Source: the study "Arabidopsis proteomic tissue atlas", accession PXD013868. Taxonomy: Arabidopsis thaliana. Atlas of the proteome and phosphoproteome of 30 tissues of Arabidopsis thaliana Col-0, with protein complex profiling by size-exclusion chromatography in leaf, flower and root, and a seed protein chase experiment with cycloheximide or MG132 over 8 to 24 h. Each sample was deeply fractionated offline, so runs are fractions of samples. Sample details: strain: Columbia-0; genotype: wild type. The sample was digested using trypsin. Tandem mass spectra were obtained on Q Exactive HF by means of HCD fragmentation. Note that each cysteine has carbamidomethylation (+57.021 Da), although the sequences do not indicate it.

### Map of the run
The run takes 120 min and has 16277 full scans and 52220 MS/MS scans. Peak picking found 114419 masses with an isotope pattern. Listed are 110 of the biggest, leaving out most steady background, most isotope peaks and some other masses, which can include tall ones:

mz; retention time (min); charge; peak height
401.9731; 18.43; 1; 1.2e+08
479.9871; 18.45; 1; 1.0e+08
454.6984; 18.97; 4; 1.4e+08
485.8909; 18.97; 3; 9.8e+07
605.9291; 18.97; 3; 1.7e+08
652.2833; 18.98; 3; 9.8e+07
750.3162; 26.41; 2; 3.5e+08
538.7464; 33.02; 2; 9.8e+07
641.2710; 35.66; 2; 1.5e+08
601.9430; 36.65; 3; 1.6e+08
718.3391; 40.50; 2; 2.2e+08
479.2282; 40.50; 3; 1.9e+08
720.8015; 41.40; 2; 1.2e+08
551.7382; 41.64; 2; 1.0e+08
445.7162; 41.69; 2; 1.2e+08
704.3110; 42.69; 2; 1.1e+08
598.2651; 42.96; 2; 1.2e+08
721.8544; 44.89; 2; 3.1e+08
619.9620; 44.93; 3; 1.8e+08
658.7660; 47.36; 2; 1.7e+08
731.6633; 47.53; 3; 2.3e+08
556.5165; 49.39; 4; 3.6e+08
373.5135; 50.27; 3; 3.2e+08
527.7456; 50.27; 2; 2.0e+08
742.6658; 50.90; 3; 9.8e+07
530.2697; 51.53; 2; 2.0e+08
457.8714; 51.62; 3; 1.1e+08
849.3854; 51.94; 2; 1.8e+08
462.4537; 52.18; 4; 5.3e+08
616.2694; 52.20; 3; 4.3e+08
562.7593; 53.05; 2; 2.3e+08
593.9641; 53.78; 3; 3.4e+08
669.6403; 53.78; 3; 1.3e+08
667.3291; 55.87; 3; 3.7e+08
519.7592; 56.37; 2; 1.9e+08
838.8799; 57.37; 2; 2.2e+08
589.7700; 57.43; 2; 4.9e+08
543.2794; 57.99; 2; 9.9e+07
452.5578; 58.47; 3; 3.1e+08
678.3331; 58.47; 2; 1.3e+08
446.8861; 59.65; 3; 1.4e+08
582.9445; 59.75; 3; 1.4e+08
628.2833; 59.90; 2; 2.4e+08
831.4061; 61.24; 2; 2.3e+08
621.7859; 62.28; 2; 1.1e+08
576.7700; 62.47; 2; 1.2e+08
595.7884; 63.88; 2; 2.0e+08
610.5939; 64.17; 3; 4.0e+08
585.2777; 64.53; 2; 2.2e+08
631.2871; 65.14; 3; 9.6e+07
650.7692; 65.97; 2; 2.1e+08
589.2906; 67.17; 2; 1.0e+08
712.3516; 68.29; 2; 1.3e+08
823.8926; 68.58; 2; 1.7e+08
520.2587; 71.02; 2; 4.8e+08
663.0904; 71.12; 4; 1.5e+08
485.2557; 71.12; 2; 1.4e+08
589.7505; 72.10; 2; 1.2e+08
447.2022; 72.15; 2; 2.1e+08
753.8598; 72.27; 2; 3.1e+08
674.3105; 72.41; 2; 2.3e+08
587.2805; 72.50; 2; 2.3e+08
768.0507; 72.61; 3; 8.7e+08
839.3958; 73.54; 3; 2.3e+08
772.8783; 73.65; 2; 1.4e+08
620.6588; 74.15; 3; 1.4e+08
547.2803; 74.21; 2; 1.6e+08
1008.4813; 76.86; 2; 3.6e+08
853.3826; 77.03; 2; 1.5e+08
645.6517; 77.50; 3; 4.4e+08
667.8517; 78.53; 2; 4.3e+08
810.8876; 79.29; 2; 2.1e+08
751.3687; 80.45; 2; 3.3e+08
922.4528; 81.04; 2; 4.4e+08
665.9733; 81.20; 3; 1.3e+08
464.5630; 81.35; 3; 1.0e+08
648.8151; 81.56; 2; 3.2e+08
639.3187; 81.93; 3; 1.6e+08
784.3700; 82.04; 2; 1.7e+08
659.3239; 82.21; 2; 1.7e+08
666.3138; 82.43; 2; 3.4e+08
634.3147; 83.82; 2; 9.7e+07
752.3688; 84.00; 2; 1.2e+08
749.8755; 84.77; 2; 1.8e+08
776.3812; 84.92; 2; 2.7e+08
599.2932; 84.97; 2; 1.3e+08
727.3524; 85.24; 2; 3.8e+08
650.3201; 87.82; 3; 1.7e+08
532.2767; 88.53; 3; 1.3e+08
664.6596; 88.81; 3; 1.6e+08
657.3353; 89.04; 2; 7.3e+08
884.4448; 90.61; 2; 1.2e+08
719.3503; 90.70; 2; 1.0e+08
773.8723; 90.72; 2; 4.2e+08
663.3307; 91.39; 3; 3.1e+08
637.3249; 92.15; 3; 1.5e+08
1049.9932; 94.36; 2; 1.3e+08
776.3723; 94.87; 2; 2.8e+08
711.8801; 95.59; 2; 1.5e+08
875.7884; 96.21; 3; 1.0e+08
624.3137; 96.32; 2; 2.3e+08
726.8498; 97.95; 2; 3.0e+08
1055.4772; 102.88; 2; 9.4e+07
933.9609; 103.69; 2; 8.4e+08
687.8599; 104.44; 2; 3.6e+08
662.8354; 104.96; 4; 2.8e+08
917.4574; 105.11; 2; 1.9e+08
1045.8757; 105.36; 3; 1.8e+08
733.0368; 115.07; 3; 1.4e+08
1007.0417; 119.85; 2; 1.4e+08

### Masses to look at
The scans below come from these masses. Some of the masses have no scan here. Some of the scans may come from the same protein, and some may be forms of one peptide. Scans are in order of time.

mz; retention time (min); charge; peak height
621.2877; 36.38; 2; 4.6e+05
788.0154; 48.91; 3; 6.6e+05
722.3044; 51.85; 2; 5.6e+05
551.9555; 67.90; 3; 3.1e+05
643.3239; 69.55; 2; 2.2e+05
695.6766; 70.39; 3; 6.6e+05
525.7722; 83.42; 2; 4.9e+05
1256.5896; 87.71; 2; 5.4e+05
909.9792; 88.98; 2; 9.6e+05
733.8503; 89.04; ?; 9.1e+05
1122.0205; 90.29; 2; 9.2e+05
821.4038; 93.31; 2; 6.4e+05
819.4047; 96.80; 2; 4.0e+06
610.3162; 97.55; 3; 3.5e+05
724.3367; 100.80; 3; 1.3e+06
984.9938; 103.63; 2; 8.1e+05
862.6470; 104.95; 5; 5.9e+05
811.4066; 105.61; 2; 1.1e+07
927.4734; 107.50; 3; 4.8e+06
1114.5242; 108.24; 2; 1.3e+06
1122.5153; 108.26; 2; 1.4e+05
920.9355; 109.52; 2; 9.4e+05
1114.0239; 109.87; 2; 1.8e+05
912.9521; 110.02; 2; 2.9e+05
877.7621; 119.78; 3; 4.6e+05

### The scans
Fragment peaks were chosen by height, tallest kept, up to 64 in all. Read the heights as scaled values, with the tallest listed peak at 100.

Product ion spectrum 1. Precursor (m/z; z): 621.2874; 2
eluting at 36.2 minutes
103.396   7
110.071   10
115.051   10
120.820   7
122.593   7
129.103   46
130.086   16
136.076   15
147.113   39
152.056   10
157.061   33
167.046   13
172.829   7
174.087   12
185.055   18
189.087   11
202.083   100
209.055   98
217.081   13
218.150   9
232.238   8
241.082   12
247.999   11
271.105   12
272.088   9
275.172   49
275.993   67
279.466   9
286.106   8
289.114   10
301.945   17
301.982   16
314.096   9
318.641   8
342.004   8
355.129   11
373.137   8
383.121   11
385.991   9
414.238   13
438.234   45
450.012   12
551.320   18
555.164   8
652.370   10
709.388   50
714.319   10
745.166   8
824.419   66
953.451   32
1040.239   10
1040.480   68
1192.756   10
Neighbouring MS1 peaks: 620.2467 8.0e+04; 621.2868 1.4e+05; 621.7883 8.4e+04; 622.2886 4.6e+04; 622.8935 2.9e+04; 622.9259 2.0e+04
Rank 1: SNSEDGTLYGAK
Estimated confidence: 99%
Explained peaks: {"y1-18": 129.103, "y1-17": 130.086, "Y immonium": 136.076, "y1": 147.113, "a2": 174.087, "b2-17": 185.055, "SE-28 internal": 189.087, "b2": 202.083, "SE internal": 217.081, "y2": 218.150, "b3-18": 271.105, "b3-17": 272.088, "y3": 275.172, "b3": 289.114, "y4": 438.234, "y5": 551.320, "y6": 652.370, "y7": 709.388, "y8": 824.419, "y9": 953.451, "y10": 1040.480}

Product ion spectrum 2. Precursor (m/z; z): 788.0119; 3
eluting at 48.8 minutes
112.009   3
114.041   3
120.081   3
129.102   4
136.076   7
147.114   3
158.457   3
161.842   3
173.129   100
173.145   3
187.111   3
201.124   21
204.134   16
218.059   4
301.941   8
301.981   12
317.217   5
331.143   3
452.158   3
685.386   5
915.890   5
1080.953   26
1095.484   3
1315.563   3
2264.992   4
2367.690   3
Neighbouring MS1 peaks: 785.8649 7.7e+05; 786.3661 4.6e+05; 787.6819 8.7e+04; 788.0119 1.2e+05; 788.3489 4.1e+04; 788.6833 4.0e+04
Rank 1: SIGCLASSHDNENEDEQSAIGK via the M+1 peak
Estimated confidence: 60%
Explained peaks: {"y1-18": 129.102, "y1": 147.114, "a2": 173.129, "y2-17": 187.111, "b2": 201.124, "y2": 204.134, "GC internal": 218.059, "y3": 317.217, "IGC internal": 331.143, "y17^2": 915.890, "y20^2": 1080.953, "y12-18": 1315.563}

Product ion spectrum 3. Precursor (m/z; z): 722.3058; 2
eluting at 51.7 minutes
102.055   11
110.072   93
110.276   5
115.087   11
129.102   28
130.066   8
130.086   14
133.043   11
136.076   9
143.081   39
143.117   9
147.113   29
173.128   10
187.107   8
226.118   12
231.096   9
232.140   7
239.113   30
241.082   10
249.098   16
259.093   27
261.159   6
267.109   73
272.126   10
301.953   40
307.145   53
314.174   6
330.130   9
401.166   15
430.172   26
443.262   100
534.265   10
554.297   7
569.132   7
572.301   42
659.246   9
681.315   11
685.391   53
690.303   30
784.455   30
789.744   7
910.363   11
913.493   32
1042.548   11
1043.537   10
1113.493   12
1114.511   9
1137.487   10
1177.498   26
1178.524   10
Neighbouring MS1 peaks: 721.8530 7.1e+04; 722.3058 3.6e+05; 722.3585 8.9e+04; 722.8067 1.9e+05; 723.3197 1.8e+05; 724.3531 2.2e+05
Rank 1: HEYM(+15.99)GFENLCK
Estimated confidence: 99%
Explained peaks: {"E immonium": 102.055, "H immonium": 110.072, "y1-18": 129.102, "y1-17": 130.086, "C(cam) immonium": 133.043, "Y immonium": 136.076, "y1": 147.113, "a2": 239.113, "b2-18": 249.098, "b2": 267.109, "y2": 307.145, "b3": 430.172, "y4": 534.265, "precursor-64^2": 690.303, "y9": 1177.498}

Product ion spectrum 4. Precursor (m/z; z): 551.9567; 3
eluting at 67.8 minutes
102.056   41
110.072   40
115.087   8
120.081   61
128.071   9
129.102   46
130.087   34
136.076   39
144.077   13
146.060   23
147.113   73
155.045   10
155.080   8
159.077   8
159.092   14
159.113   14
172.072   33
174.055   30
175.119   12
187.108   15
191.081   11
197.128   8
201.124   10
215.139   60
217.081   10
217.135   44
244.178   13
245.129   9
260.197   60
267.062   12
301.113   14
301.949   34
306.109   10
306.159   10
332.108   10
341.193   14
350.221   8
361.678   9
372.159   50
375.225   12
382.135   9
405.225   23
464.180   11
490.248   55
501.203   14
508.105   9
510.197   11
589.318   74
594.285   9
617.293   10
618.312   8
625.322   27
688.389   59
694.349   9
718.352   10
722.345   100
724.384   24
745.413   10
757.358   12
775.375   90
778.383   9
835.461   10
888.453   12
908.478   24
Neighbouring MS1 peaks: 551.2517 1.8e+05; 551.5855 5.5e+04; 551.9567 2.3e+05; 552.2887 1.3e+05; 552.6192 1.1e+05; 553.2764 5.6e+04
Rank 1: VIHEDQPFVVN(+0.98)DLK
Estimated confidence: 99%
Explained peaks: {"E immonium": 102.056, "H immonium": 110.072, "F immonium": 120.081, "y1-18": 129.102, "y1-17": 130.087, "y1": 147.113, "y2": 260.197, "b3": 350.221, "b6^2": 361.678, "y3": 375.225, "HED internal": 382.135, "y4": 490.248, "HEDQ internal": 510.197, "y5": 589.318, "b5": 594.285, "y6": 688.389, "a6": 694.349, "b6": 722.345, "y7": 835.461}

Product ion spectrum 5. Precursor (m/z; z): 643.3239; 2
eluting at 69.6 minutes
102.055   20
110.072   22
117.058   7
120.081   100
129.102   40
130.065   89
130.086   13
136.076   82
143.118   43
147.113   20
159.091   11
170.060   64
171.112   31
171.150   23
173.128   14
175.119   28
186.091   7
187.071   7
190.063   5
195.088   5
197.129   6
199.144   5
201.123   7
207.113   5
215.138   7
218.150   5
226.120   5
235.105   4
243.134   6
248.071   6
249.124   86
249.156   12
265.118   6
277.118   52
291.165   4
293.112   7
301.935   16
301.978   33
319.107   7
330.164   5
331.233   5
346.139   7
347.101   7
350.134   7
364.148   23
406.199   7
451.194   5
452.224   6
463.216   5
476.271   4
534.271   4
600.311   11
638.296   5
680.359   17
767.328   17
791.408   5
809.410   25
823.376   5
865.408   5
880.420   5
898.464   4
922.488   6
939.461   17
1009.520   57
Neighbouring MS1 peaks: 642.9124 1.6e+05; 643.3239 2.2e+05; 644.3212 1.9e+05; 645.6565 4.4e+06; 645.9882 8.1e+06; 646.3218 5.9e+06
Rank 1: FESLEEGYLAK
Estimated confidence: 99%
Explained peaks: {"E immonium": 102.055, "F immonium": 120.081, "y1-18": 129.102, "y1-17": 130.086, "Y immonium": 136.076, "y1": 147.113, "EG internal": 187.071, "y2-17": 201.123, "LE-28 internal": 215.138, "y2": 218.150, "LE internal": 243.134, "a2": 249.124, "b2": 277.118, "ESL internal": 330.164, "y3": 331.233, "b3-18": 346.139, "EGY internal": 350.134, "b3": 364.148, "EGYL internal": 463.216, "y6": 680.359, "y7": 809.410, "y8": 922.488, "y9": 1009.520}

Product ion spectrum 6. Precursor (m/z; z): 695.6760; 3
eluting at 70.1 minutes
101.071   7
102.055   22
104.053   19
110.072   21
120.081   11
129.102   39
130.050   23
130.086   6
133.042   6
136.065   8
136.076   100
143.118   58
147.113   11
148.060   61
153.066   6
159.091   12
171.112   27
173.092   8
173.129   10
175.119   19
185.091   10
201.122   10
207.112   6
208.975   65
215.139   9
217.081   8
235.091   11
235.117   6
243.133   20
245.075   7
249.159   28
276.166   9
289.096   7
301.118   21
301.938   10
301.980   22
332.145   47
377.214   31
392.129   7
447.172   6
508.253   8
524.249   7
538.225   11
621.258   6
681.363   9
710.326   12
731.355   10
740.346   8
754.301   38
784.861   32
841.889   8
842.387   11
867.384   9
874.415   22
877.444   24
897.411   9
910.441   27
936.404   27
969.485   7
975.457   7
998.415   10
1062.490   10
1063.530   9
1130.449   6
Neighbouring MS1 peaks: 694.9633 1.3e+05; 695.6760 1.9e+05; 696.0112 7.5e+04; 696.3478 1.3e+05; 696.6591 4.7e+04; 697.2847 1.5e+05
Rank 1: AVYPHINDLSTGKLEDPSE
Estimated confidence: 99%
Explained peaks: {"E immonium": 102.055, "H immonium": 110.072, "y1-18": 130.050, "Y immonium": 136.076, "a2": 143.118, "y1": 148.060, "b2": 171.112, "LS-28 internal": 173.129, "PS internal": 185.091, "LS internal": 201.122, "LE-28 internal": 215.139, "y2-18": 217.081, "y2": 235.091, "PH internal": 235.117, "LE internal": 243.133, "ED internal": 245.075, "y3": 332.145, "y4": 447.172, "b6": 681.363, "y8": 874.415, "b16^2": 877.444, "b8": 910.441, "b18^2": 969.485, "y9": 975.457, "y10": 1062.490}
Probably mixed in: HDGEVTDLSMCQWM(+15.99)TTR (3+), giving y1 175.119, y2 276.166, y3 377.214, y4 524.249, b5 538.225, y5 710.326, b7 754.301, b8 867.384, y7 998.415

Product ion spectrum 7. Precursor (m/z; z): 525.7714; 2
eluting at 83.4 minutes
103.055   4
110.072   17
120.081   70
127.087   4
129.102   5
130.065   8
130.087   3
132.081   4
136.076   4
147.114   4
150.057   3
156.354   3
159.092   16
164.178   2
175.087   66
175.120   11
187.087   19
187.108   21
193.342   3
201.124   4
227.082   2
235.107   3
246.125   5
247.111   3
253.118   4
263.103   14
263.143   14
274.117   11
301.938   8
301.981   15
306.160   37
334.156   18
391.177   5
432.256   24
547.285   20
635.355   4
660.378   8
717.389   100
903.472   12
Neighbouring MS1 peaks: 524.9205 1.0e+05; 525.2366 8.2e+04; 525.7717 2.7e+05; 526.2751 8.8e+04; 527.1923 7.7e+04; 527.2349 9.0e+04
Rank 1: FWGIDSGIR
Estimated confidence: 99%
Explained peaks: {"F immonium": 120.081, "W immonium": 159.092, "y1": 175.120, "a2": 306.160, "b2": 334.156, "b3": 391.177, "y4": 432.256, "y5": 547.285, "y6": 660.378, "y7": 717.389, "y8": 903.472}

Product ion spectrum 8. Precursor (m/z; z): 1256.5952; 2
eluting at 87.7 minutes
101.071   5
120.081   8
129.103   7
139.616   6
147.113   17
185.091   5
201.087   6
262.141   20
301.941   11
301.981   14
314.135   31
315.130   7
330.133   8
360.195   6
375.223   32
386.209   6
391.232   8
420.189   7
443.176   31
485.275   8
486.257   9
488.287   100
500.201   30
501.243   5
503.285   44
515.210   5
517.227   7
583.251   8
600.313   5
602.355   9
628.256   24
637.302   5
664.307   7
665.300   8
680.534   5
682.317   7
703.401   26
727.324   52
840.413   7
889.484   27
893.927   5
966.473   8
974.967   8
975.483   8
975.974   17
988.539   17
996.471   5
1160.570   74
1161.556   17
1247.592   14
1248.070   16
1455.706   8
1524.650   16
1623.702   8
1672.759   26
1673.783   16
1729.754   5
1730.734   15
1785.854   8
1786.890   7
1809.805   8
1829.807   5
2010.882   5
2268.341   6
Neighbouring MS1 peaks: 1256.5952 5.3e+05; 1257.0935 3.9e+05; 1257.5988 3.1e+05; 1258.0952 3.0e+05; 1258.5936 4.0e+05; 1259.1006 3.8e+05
Rank 1: (+42.01)-AAEEGQVIGCHTNDVWTVQLDK
Estimated confidence: 99%
Explained peaks: {"Q immonium": 101.071, "y1-18": 129.103, "y1": 147.113, "b2": 185.091, "AE internal": 201.087, "y2": 262.141, "b3": 314.135, "EGQ internal": 315.130, "AEE internal": 330.133, "y3": 375.223, "b4": 443.176, "y4-18": 485.275, "y4-17": 486.257, "b5": 500.201, "y4": 503.285, "y5": 602.355, "b6": 628.256, "y6": 703.401, "b7": 727.324, "b8": 840.413, "y7": 889.484, "y8": 988.539, "precursor-18^2": 1247.592, "precursor-17^2": 1248.070, "y12": 1455.706, "b14": 1524.650, "b15": 1623.702, "y14": 1672.759, "y15": 1785.854, "b16": 1809.805}
Probably mixed in: YSFNAVVTQQDM(+15.99)DDTYQPPFK (2+), giving y3 391.232, y4 488.287, b5 583.251, b6 682.317

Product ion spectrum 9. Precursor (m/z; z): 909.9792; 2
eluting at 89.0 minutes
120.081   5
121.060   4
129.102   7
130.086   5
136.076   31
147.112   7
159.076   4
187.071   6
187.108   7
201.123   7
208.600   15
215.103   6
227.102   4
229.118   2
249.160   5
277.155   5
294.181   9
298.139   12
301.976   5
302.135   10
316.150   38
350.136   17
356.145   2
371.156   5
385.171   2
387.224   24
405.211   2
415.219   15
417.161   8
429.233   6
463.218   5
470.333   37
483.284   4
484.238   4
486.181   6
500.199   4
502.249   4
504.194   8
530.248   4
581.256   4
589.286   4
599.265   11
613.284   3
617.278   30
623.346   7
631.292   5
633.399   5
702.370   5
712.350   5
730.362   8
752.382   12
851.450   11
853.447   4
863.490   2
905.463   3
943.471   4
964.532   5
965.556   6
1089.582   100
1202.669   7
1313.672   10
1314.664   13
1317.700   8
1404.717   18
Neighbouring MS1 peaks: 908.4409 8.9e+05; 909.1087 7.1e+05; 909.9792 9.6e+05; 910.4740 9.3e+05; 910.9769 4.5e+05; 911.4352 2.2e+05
Rank 1: ISDVSDIPEETYPLLK
Estimated confidence: 90%
Explained peaks: {"y1-18": 129.102, "y1-17": 130.086, "Y immonium": 136.076, "y1": 147.112, "VS internal": 187.108, "b2": 201.123, "DV internal": 215.103, "PE internal": 227.102, "DI internal": 229.118, "b3-18": 298.139, "SDV internal": 302.135, "b3": 316.150, "PEE internal": 356.145, "a4": 387.224, "b4": 415.219, "DVSD internal": 417.161, "y4": 470.333, "b5-18": 484.238, "b5": 502.249, "a6": 589.286, "b6-18": 599.265, "b6": 617.278, "y5": 633.399, "a7": 702.370, "b7-18": 712.350, "b7": 730.362, "y7": 863.490, "y9": 1089.582, "y10": 1202.669, "y11": 1317.700, "y12": 1404.717}

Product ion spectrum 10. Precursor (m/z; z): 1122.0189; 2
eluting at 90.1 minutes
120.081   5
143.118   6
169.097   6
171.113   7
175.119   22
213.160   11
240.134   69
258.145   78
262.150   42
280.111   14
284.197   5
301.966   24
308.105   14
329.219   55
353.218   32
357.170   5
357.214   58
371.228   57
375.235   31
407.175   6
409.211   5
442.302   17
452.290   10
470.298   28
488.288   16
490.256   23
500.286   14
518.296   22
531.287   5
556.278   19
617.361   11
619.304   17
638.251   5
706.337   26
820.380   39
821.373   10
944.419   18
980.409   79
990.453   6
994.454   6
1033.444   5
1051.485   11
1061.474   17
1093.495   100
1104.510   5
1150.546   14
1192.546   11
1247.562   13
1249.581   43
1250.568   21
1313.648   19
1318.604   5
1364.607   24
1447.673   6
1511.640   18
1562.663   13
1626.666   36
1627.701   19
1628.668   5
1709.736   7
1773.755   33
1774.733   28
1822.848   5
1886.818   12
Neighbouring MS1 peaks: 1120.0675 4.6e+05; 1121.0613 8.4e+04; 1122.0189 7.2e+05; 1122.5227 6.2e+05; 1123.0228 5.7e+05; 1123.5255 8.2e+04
Rank 1: VSAVLFDM(+15.99)DGVLCNSEDLSR
Estimated confidence: 99%
Explained peaks: {"F immonium": 120.081, "AV-28 internal": 143.118, "b2-18": 169.097, "AV internal": 171.113, "y1": 175.119, "VL internal": 213.160, "b3-18": 240.134, "b3": 258.145, "y2": 262.150, "AVL internal": 284.197, "a4": 329.219, "b4": 357.214, "SAVL internal": 371.228, "y3": 375.235, "a5": 442.302, "b5-18": 452.290, "b5": 470.298, "y4": 490.256, "b6": 617.361, "y5": 619.304, "y6": 706.337, "y7": 820.380, "y8": 980.409, "b9": 994.454, "b10": 1051.485, "y9": 1093.495, "b11": 1150.546, "y11": 1249.581, "y12": 1364.607, "y13": 1511.640, "y14-64": 1562.663, "y14": 1626.666, "y15-64": 1709.736, "y15": 1773.755, "y16": 1886.818}

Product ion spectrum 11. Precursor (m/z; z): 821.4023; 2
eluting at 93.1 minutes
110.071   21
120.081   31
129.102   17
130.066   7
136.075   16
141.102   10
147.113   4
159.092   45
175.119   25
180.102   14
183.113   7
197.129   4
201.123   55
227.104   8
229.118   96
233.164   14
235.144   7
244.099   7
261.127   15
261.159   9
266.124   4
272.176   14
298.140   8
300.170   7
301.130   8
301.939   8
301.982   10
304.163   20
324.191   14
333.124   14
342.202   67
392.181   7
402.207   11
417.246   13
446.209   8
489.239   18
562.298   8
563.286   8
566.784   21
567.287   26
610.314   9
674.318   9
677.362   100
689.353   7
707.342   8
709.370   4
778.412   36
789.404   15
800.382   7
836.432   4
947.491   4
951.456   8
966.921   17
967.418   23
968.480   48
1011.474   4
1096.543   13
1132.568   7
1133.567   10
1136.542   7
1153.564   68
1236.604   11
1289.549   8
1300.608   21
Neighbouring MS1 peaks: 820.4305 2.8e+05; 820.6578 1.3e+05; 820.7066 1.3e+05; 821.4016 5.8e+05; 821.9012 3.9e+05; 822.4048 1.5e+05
Rank 1: DLLM(+15.99)GQW(+3.99)TPYLER
Estimated confidence: 90%
Explained peaks: {"Y immonium": 136.075, "W immonium": 159.092, "y1": 175.119, "a2": 201.123, "b2": 229.118, "LM(+15.99) internal": 261.127, "y2": 304.163, "b3-18": 324.191, "M(+15.99)GQ internal": 333.124, "b3": 342.202, "y3": 417.246, "LM(+15.99)GQ internal": 446.209, "b4": 489.239, "y4-18": 562.298, "y4-17": 563.286, "b6": 674.318, "y5": 677.362, "y11^2": 707.342, "y6": 778.412, "precursor-64^2": 789.404, "y7-17": 951.456, "y7": 968.480, "y8": 1096.543, "y9-17": 1136.542, "y9": 1153.564, "y10-64": 1236.604, "y10": 1300.608}

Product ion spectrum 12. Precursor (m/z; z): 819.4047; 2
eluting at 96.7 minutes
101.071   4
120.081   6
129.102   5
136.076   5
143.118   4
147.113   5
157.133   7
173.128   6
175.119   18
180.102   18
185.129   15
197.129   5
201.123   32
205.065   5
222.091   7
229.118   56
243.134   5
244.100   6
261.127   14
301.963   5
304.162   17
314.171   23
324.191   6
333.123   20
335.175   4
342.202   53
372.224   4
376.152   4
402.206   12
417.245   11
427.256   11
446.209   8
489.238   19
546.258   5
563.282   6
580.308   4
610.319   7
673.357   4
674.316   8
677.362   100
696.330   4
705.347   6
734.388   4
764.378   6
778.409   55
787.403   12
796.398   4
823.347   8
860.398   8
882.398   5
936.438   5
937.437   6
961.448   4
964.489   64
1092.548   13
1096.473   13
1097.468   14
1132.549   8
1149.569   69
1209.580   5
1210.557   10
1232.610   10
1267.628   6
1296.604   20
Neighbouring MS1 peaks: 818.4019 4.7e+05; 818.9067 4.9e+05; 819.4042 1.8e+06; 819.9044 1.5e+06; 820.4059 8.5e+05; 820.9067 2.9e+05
Compared with scan 11, this peptide measures about 4.00 Da lighter. The peaks in common include scan 11's b3, b4, b6, y1, y2, y3, y5 and y6. Moved by the same mass, divided by the ion's charge: scan 11's y7 to 964.489, y8 to 1092.548, y9 to 1149.569, y10 to 1296.604, y11^2 to 705.347.
Rank 1: DLLM(+15.99)GQWTPYLER
Estimated confidence: 99%
Explained peaks: {"Q immonium": 101.071, "Y immonium": 136.076, "y1": 175.119, "a2": 201.123, "M(+15.99)G internal": 205.065, "b2": 229.118, "LE internal": 243.134, "LM(+15.99) internal": 261.127, "y2": 304.162, "b3-18": 324.191, "M(+15.99)GQ internal": 333.123, "b3": 342.202, "y3": 417.245, "LM(+15.99)GQ internal": 446.209, "b4": 489.238, "b5": 546.258, "y4-17": 563.282, "y4": 580.308, "b6-64": 610.319, "b6": 674.316, "y5": 677.362, "y11^2": 705.347, "y6": 778.409, "precursor-64^2": 787.403, "b7-64": 796.398, "b7": 860.398, "b8": 961.448, "y7": 964.489, "y8": 1092.548, "y9-17": 1132.549, "y9": 1149.569, "y10-64": 1232.610, "y10": 1296.604}
Probably mixed in: LAELLCLSMEEAEK (2+), giving y1 147.113, b2 185.129, b3 314.171, b4 427.256, y7 823.347, y8 936.438, y9 1096.473

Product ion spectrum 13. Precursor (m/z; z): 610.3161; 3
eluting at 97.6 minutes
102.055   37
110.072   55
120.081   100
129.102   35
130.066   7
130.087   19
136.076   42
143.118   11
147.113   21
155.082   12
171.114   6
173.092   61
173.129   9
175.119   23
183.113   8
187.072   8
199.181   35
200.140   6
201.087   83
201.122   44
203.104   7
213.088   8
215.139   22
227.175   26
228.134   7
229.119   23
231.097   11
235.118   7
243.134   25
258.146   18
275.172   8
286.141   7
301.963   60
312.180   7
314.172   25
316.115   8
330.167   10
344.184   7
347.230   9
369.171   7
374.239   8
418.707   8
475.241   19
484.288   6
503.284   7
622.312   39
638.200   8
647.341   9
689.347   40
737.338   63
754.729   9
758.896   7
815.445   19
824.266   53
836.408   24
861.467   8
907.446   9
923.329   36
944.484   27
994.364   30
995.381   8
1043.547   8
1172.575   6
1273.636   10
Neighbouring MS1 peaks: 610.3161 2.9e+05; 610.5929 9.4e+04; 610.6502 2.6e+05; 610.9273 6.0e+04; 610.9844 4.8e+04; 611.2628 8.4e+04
Rank 1: AEILETEVEW(+31.99)LHSIK
Estimated confidence: 90%
Explained peaks: {"E immonium": 102.055, "H immonium": 110.072, "y1-18": 129.102, "y1-17": 130.087, "y1": 147.113, "a2": 173.092, "b2": 201.087, "b3": 314.172, "TEV internal": 330.167, "LET internal": 344.184, "y3": 347.230, "y4": 484.288, "y6": 815.445, "y7": 944.484, "y8": 1043.547, "y9": 1172.575, "y10": 1273.636}

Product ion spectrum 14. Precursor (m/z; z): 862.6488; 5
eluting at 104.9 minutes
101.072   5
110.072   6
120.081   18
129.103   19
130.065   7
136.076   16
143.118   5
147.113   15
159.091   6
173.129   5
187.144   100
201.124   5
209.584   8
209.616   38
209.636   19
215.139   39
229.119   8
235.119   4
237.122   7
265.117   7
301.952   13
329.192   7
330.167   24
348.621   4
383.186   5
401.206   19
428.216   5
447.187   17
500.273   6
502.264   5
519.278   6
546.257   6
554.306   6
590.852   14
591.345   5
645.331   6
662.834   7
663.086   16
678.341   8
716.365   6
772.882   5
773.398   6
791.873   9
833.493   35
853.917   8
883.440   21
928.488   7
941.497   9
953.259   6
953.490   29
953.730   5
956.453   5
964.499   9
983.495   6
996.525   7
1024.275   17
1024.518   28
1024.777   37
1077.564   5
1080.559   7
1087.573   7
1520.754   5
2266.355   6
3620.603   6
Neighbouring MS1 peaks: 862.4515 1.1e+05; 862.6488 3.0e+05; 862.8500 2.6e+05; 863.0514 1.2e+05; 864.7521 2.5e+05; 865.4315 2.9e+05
Rank 1: TLDAVVITHSHADAIGGLDDLRDWTNNVQPHIPIYTAIR via the M+1 peak
Estimated confidence: 40%
Close rivals: TLDAVVITHSHADAIGGLDDLRDWTNN(+0.98)VQPHIPIYTAIR 10%; TLDAVVITHSHADAIGGLDDLRDWTN(+0.98)NVQPHIPIYTAIR 10%
Explained peaks for the leading candidate: {"Q immonium": 101.072, "H immonium": 110.072, "Y immonium": 136.076, "W immonium": 159.091, "a2": 187.144, "b2": 215.139, "b3": 330.167, "b4-18": 383.186, "b4": 401.206, "b5": 500.273, "b10^2": 519.278, "y10^2": 590.852, "b14^2": 716.365, "y7": 833.493, "y16-17^2": 953.490}

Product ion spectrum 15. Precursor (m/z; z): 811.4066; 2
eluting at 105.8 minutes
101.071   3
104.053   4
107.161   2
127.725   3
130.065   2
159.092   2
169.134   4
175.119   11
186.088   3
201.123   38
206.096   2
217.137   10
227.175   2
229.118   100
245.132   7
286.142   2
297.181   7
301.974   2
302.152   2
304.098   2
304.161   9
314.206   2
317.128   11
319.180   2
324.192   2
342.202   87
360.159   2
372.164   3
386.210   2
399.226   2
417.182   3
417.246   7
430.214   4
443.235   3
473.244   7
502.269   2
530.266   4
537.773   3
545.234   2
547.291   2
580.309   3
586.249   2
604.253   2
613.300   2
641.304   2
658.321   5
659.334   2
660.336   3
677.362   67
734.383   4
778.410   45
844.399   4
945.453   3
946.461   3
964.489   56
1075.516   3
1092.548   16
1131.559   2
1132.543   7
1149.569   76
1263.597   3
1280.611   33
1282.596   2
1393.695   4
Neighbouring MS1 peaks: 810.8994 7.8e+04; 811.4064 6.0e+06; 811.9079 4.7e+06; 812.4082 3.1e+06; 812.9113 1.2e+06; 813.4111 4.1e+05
Relative to scan 12, the neutral mass is about 16.00 Da lighter. The peaks in common include scan 12's y2, y3, y4, y5, y6, y7, y8 and y9. Shifted by that mass: that scan's b4 to 473.244, b5 to 530.266, b6 to 658.321, b7 to 844.399, b8 to 945.453.
Rank 1: DLLMGQWTPYLER
Estimated confidence: 99%
Explained peaks: {"Q immonium": 101.071, "M immonium": 104.053, "W immonium": 159.092, "y1": 175.119, "GQ internal": 186.088, "a2": 201.123, "LM-28 internal": 217.137, "LL internal": 227.175, "b2": 229.118, "LM internal": 245.132, "LMG internal": 302.152, "y2": 304.161, "a3": 314.206, "MGQ internal": 317.128, "b3-18": 324.192, "b3": 342.202, "GQW internal": 372.164, "y3": 417.246, "LMGQ internal": 430.214, "b4": 473.244, "a5": 502.269, "b5": 530.266, "y8-18^2": 537.773, "y4": 580.309, "b6": 658.321, "y5-17": 660.336, "y5": 677.362, "y6": 778.410, "b7": 844.399, "b8": 945.453, "b8 13C": 946.461, "y7": 964.489, "y8-17": 1075.516, "y8": 1092.548, "y9-18": 1131.559, "y9-17": 1132.543, "y9": 1149.569, "y10": 1280.611, "y11": 1393.695}

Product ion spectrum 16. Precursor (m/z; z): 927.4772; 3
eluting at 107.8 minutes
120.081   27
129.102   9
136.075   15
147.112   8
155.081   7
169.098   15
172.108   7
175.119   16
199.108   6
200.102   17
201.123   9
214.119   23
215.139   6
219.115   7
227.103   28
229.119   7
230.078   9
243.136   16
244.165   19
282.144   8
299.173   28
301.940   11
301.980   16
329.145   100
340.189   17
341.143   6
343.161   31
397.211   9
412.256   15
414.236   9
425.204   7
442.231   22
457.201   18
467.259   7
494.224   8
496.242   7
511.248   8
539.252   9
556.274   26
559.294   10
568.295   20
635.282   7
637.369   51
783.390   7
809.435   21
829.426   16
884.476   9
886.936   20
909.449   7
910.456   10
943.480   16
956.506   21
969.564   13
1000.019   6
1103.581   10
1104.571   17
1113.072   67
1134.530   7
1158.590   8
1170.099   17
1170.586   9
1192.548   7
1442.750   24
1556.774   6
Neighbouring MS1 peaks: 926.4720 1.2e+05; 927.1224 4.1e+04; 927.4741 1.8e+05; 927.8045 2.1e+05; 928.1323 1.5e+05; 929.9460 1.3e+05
Rank 1: VNDLNPEILDTNPELFFHLQQQR
Estimated confidence: 90%
Explained peaks: {"F immonium": 120.081, "y1": 175.119, "PE-28 internal": 199.108, "DL-28 internal": 201.123, "b2": 214.119, "EI-28 internal": 215.139, "PE internal": 227.103, "DL internal": 229.119, "ND internal": 230.078, "EI internal": 243.136, "b3": 329.145, "PEI internal": 340.189, "NPE internal": 341.143, "NDL internal": 343.161, "a4": 414.236, "b4-17": 425.204, "b4": 442.231, "NDLN internal": 457.201, "b5-17": 539.252, "b5": 556.274, "y4": 559.294, "PEILD internal": 568.295, "y6": 809.435, "y13^2": 829.426, "y14^2": 886.936, "y15^2": 943.480, "y7": 956.506, "y16^2": 1000.019, "y8": 1103.581, "y18-17^2": 1104.571, "y18^2": 1113.072, "y19^2": 1170.099, "y11": 1442.750}

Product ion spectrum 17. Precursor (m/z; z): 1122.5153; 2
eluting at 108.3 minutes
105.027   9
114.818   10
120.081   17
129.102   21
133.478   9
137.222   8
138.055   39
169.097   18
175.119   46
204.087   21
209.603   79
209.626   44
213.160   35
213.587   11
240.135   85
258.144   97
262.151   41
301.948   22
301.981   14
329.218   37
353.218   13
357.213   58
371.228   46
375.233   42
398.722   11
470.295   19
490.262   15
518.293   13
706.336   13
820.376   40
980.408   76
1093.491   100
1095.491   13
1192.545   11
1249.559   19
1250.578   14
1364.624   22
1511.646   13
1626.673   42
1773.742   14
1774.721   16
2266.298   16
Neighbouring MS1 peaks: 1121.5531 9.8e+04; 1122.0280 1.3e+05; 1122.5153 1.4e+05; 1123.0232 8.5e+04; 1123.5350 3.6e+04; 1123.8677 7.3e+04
Rank 1: VSAVLFDM(+15.99)DGVLCNSEDLSR via the M+1 peak
Estimated confidence: 99%
Explained peaks: {"F immonium": 120.081, "b2-18": 169.097, "y1": 175.119, "VL internal": 213.160, "b3-18": 240.135, "b3": 258.144, "y2": 262.151, "a4": 329.218, "b4": 357.213, "SAVL internal": 371.228, "y3": 375.233, "b5": 470.295, "y4": 490.262, "y6": 706.336, "y7": 820.376, "y8": 980.408, "y9": 1093.491, "y13": 1511.646, "y14": 1626.673, "y15": 1773.742}

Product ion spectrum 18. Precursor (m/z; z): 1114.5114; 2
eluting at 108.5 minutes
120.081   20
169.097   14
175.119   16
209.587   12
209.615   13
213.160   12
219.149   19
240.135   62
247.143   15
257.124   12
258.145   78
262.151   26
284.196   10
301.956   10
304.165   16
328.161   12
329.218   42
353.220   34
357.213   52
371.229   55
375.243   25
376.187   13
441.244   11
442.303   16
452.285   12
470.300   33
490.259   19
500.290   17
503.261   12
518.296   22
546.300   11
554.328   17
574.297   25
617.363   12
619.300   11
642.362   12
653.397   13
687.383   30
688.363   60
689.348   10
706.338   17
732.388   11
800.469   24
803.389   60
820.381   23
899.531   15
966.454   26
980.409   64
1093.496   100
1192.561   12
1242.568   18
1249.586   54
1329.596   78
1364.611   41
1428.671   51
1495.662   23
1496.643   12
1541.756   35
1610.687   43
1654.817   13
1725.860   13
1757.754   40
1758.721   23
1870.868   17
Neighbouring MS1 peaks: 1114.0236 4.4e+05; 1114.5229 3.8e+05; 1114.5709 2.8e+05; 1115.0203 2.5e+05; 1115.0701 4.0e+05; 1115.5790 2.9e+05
Rank 1: VSAVLFDMDGVLCNSEDLSR via the M+1 peak
Estimated confidence: 90%
Explained peaks: {"F immonium": 120.081, "b2-18": 169.097, "y1": 175.119, "VL internal": 213.160, "b3-18": 240.135, "b3": 258.145, "y2": 262.151, "AVL internal": 284.196, "a4": 329.218, "b4": 357.213, "SAVL internal": 371.229, "LFD internal": 376.187, "a5": 442.303, "b5-18": 452.285, "b5": 470.300, "y4": 490.259, "b6": 617.363, "y5": 619.300, "y6": 706.338, "b7": 732.388, "y7": 820.381, "y8": 980.409, "y9": 1093.496, "y10": 1192.561, "y11": 1249.586, "y12": 1364.611, "y13": 1495.662, "y14": 1610.687, "y15": 1757.754}

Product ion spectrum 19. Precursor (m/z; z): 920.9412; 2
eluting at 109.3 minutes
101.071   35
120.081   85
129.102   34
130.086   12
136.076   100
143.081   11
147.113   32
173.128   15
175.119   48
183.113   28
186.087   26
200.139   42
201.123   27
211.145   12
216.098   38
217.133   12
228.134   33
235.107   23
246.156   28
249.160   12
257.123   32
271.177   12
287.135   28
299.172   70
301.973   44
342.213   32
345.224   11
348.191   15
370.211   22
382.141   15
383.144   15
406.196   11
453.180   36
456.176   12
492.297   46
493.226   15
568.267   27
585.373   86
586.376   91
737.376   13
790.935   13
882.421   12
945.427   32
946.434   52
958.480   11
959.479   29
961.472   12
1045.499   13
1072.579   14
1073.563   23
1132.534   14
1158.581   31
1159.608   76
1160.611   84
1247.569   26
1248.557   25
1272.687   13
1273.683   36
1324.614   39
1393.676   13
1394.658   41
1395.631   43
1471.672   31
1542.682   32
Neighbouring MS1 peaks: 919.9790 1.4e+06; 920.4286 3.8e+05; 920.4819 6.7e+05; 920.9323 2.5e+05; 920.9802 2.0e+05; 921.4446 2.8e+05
Rank 1: AAGGLFNW(+31.99)EEEIFVAR
Estimated confidence: 80%
Explained peaks: {"F immonium": 120.081, "b2": 143.081, "y1": 175.119, "y2": 246.156, "b4": 257.123, "a5": 342.213, "y3": 345.224, "b5": 370.211, "y4": 492.297, "y10": 1324.614, "y11": 1471.672}

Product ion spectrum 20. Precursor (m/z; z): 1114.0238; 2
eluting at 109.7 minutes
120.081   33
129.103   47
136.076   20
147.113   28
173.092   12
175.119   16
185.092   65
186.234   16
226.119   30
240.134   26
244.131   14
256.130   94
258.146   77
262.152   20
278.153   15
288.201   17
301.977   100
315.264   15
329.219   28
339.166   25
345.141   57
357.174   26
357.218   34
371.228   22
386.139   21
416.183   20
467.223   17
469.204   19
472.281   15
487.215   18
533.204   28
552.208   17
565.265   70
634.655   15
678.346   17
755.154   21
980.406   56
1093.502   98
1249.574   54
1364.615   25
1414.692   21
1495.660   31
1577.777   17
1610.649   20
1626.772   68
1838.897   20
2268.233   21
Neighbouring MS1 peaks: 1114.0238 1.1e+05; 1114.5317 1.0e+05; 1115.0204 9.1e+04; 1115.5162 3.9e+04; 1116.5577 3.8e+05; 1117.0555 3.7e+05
Relative to scan 10, this peptide measures about 15.99 Da lighter. Shared peaks include scan 10's b3, b4, y1, y2, y8, y9, y11 and y12. Shifted by that mass: scan 10's y13 to 1495.660, y14 to 1610.649.
Rank 1: VSAVLFDMDGVLCNSEDLSR
Estimated confidence: 99%
Explained peaks: {"F immonium": 120.081, "y1": 175.119, "b3-18": 240.134, "b3": 258.146, "y2": 262.152, "a4": 329.219, "b4": 357.218, "SAVL internal": 371.228, "y8": 980.406, "y9": 1093.502, "y11": 1249.574, "y12": 1364.615, "y13": 1495.660, "y14": 1610.649}

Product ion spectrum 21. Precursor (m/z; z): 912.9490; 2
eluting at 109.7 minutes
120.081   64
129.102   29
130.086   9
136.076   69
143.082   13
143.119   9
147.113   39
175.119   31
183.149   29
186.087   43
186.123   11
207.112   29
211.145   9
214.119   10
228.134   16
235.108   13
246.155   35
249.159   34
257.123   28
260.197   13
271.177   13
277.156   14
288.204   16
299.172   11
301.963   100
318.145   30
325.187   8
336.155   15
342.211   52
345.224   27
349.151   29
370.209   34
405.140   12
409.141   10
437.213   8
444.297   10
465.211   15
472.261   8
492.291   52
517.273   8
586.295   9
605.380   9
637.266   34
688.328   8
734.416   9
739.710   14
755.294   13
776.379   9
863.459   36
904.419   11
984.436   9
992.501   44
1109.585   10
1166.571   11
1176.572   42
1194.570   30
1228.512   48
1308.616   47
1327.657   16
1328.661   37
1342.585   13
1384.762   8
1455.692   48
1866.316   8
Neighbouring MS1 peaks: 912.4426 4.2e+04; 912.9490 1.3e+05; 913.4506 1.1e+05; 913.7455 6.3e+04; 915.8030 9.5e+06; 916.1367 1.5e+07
Rank 1: AAGGLFNW(+15.99)EEEIFVAR
Estimated confidence: 90%
Explained peaks: {"F immonium": 120.081, "b2": 143.082, "y1": 175.119, "AGG internal": 186.087, "GGL internal": 228.134, "y2": 246.155, "b4": 257.123, "AGGL internal": 299.172, "a5": 342.211, "y3": 345.224, "b5": 370.209, "y4": 492.291, "b6": 517.273, "y5": 605.380, "y6": 734.416, "y12-17^2": 776.379, "y7": 863.459, "y8": 992.501, "y9-18": 1176.572, "y9": 1194.570, "y10": 1308.616, "y11": 1455.692}

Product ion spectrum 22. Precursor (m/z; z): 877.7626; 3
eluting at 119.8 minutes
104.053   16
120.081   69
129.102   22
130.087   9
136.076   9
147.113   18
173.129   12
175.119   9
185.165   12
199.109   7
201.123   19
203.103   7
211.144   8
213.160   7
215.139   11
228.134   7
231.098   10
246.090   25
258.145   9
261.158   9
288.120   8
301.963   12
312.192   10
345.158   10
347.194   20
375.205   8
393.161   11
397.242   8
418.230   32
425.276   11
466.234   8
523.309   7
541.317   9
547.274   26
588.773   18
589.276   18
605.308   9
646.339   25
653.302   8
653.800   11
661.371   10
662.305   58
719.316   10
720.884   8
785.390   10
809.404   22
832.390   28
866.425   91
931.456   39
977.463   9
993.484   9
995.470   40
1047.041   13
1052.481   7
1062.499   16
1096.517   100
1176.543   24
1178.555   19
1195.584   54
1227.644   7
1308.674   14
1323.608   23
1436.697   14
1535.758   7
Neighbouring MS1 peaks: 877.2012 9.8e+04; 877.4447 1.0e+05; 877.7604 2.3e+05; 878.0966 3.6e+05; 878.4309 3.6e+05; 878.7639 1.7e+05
Rank 1: KEDMNTLVMNFLVTEGYVEAAEK
Estimated confidence: 99%
Explained peaks: {"M immonium": 104.053, "F immonium": 120.081, "y1-18": 129.102, "y1-17": 130.087, "Y immonium": 136.076, "y1": 147.113, "VT-28 internal": 173.129, "LV-28 internal": 185.165, "VT internal": 201.123, "TE-28 internal": 203.103, "LV internal": 213.160, "TL internal": 215.139, "TE internal": 231.098, "MN internal": 246.090, "b2": 258.145, "FL internal": 261.158, "TEG internal": 288.120, "VMN internal": 345.158, "y3": 347.194, "NFL internal": 375.205, "MNF internal": 393.161, "y4": 418.230, "b8^2": 466.234, "y5": 547.274, "b10^2": 588.773, "b10^2 13C": 589.276, "y6": 646.339, "b11-18^2": 653.302, "b11-17^2": 653.800, "b11^2": 662.305, "y14^2": 785.390, "y7": 809.404, "b7": 832.390, "y8": 866.425, "b8": 931.456, "y9-18": 977.463, "b17^2": 993.484, "y9": 995.470, "b9": 1062.499, "y10": 1096.517, "b10": 1176.543, "b21^2": 1178.555, "y11": 1195.584, "y12": 1308.674, "b11": 1323.608, "b12": 1436.697, "b13": 1535.758}

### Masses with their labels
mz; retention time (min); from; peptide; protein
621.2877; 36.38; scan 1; SNSEDGTLYGAK; ARA1
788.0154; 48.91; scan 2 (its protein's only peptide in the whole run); SIGCLASSHDNENEDEQSAIGK via the M+1 peak (uncertain); Protein cereblon (A0A7G2EBT3), if the peptide is right (rests on one peptide)
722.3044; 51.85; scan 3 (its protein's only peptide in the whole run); HEYM(+15.99)GFENLCK; Protein cereblon (A0A7G2EBT3) (rests on one peptide)
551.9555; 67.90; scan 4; VIHEDQPFVVN(+0.98)DLK; At3g13800 (Q570G3)
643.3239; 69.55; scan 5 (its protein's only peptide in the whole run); FESLEEGYLAK; LTA3 (rests on one peptide)
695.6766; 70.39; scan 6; AVYPHINDLSTGKLEDPSE; GID8
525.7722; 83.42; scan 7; FWGIDSGIR; ARA1
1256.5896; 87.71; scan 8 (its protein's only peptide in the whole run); (+42.01)-AAEEGQVIGCHTNDVWTVQLDK; TRX4 (rests on one peptide)
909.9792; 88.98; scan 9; ISDVSDIPEETYPLLK; At3g13800 (Q570G3)
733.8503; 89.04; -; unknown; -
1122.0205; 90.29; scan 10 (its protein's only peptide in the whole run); VSAVLFDM(+15.99)DGVLCNSEDLSR; SOQ1 (rests on one peptide)
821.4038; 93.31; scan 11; DLLM(+15.99)GQW(+3.99)TPYLER; ARA1
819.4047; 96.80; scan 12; DLLM(+15.99)GQWTPYLER; ARA1
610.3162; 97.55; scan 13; AEILETEVEW(+31.99)LHSIK; ARA1
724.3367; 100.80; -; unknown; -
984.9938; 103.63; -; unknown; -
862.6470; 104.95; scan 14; TLDAVVITHSHADAIGGLDDLRDWTNNVQPHIPIYTAIR via the M+1 peak (only a guess); At3g13800 (Q570G3), if the peptide is right
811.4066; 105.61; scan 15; DLLMGQWTPYLER; ARA1
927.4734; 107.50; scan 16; VNDLNPEILDTNPELFFHLQQQR; GID8
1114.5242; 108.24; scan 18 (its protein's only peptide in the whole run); VSAVLFDMDGVLCNSEDLSR via the M+1 peak; SOQ1 (rests on one peptide)
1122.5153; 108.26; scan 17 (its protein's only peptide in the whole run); VSAVLFDM(+15.99)DGVLCNSEDLSR via the M+1 peak; SOQ1 (rests on one peptide)
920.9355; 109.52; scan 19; AAGGLFNW(+31.99)EEEIFVAR (uncertain); ARA1, if the peptide is right
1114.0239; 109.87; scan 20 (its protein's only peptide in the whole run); VSAVLFDMDGVLCNSEDLSR; SOQ1 (rests on one peptide)
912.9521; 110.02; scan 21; AAGGLFNW(+15.99)EEEIFVAR; ARA1
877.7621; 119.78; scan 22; KEDMNTLVMNFLVTEGYVEAAEK; GID8

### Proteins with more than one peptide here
- Scans 1, 7, 11, 12, 13, 15 and 21: 5 peptides of L-arabinokinase (ARA1, O23461). These scans cover residues 154-168, 384-396, 538-553, 779-787 and 965-976 of its 1039 residues. Scan 19 may belong here too.
- Scans 4 and 9: 2 peptides of At3g13800 (At3g13800, Q570G3). These scans cover residues 229-242 and 267-282 of its 361 residues. Scan 14 may belong here too.
- Scans 6, 16 and 22: 3 peptides of Protein GID8 homolog (GID8, Q84WK5). These scans cover residues 41-63, 101-123 and 225-243 of its 243 residues.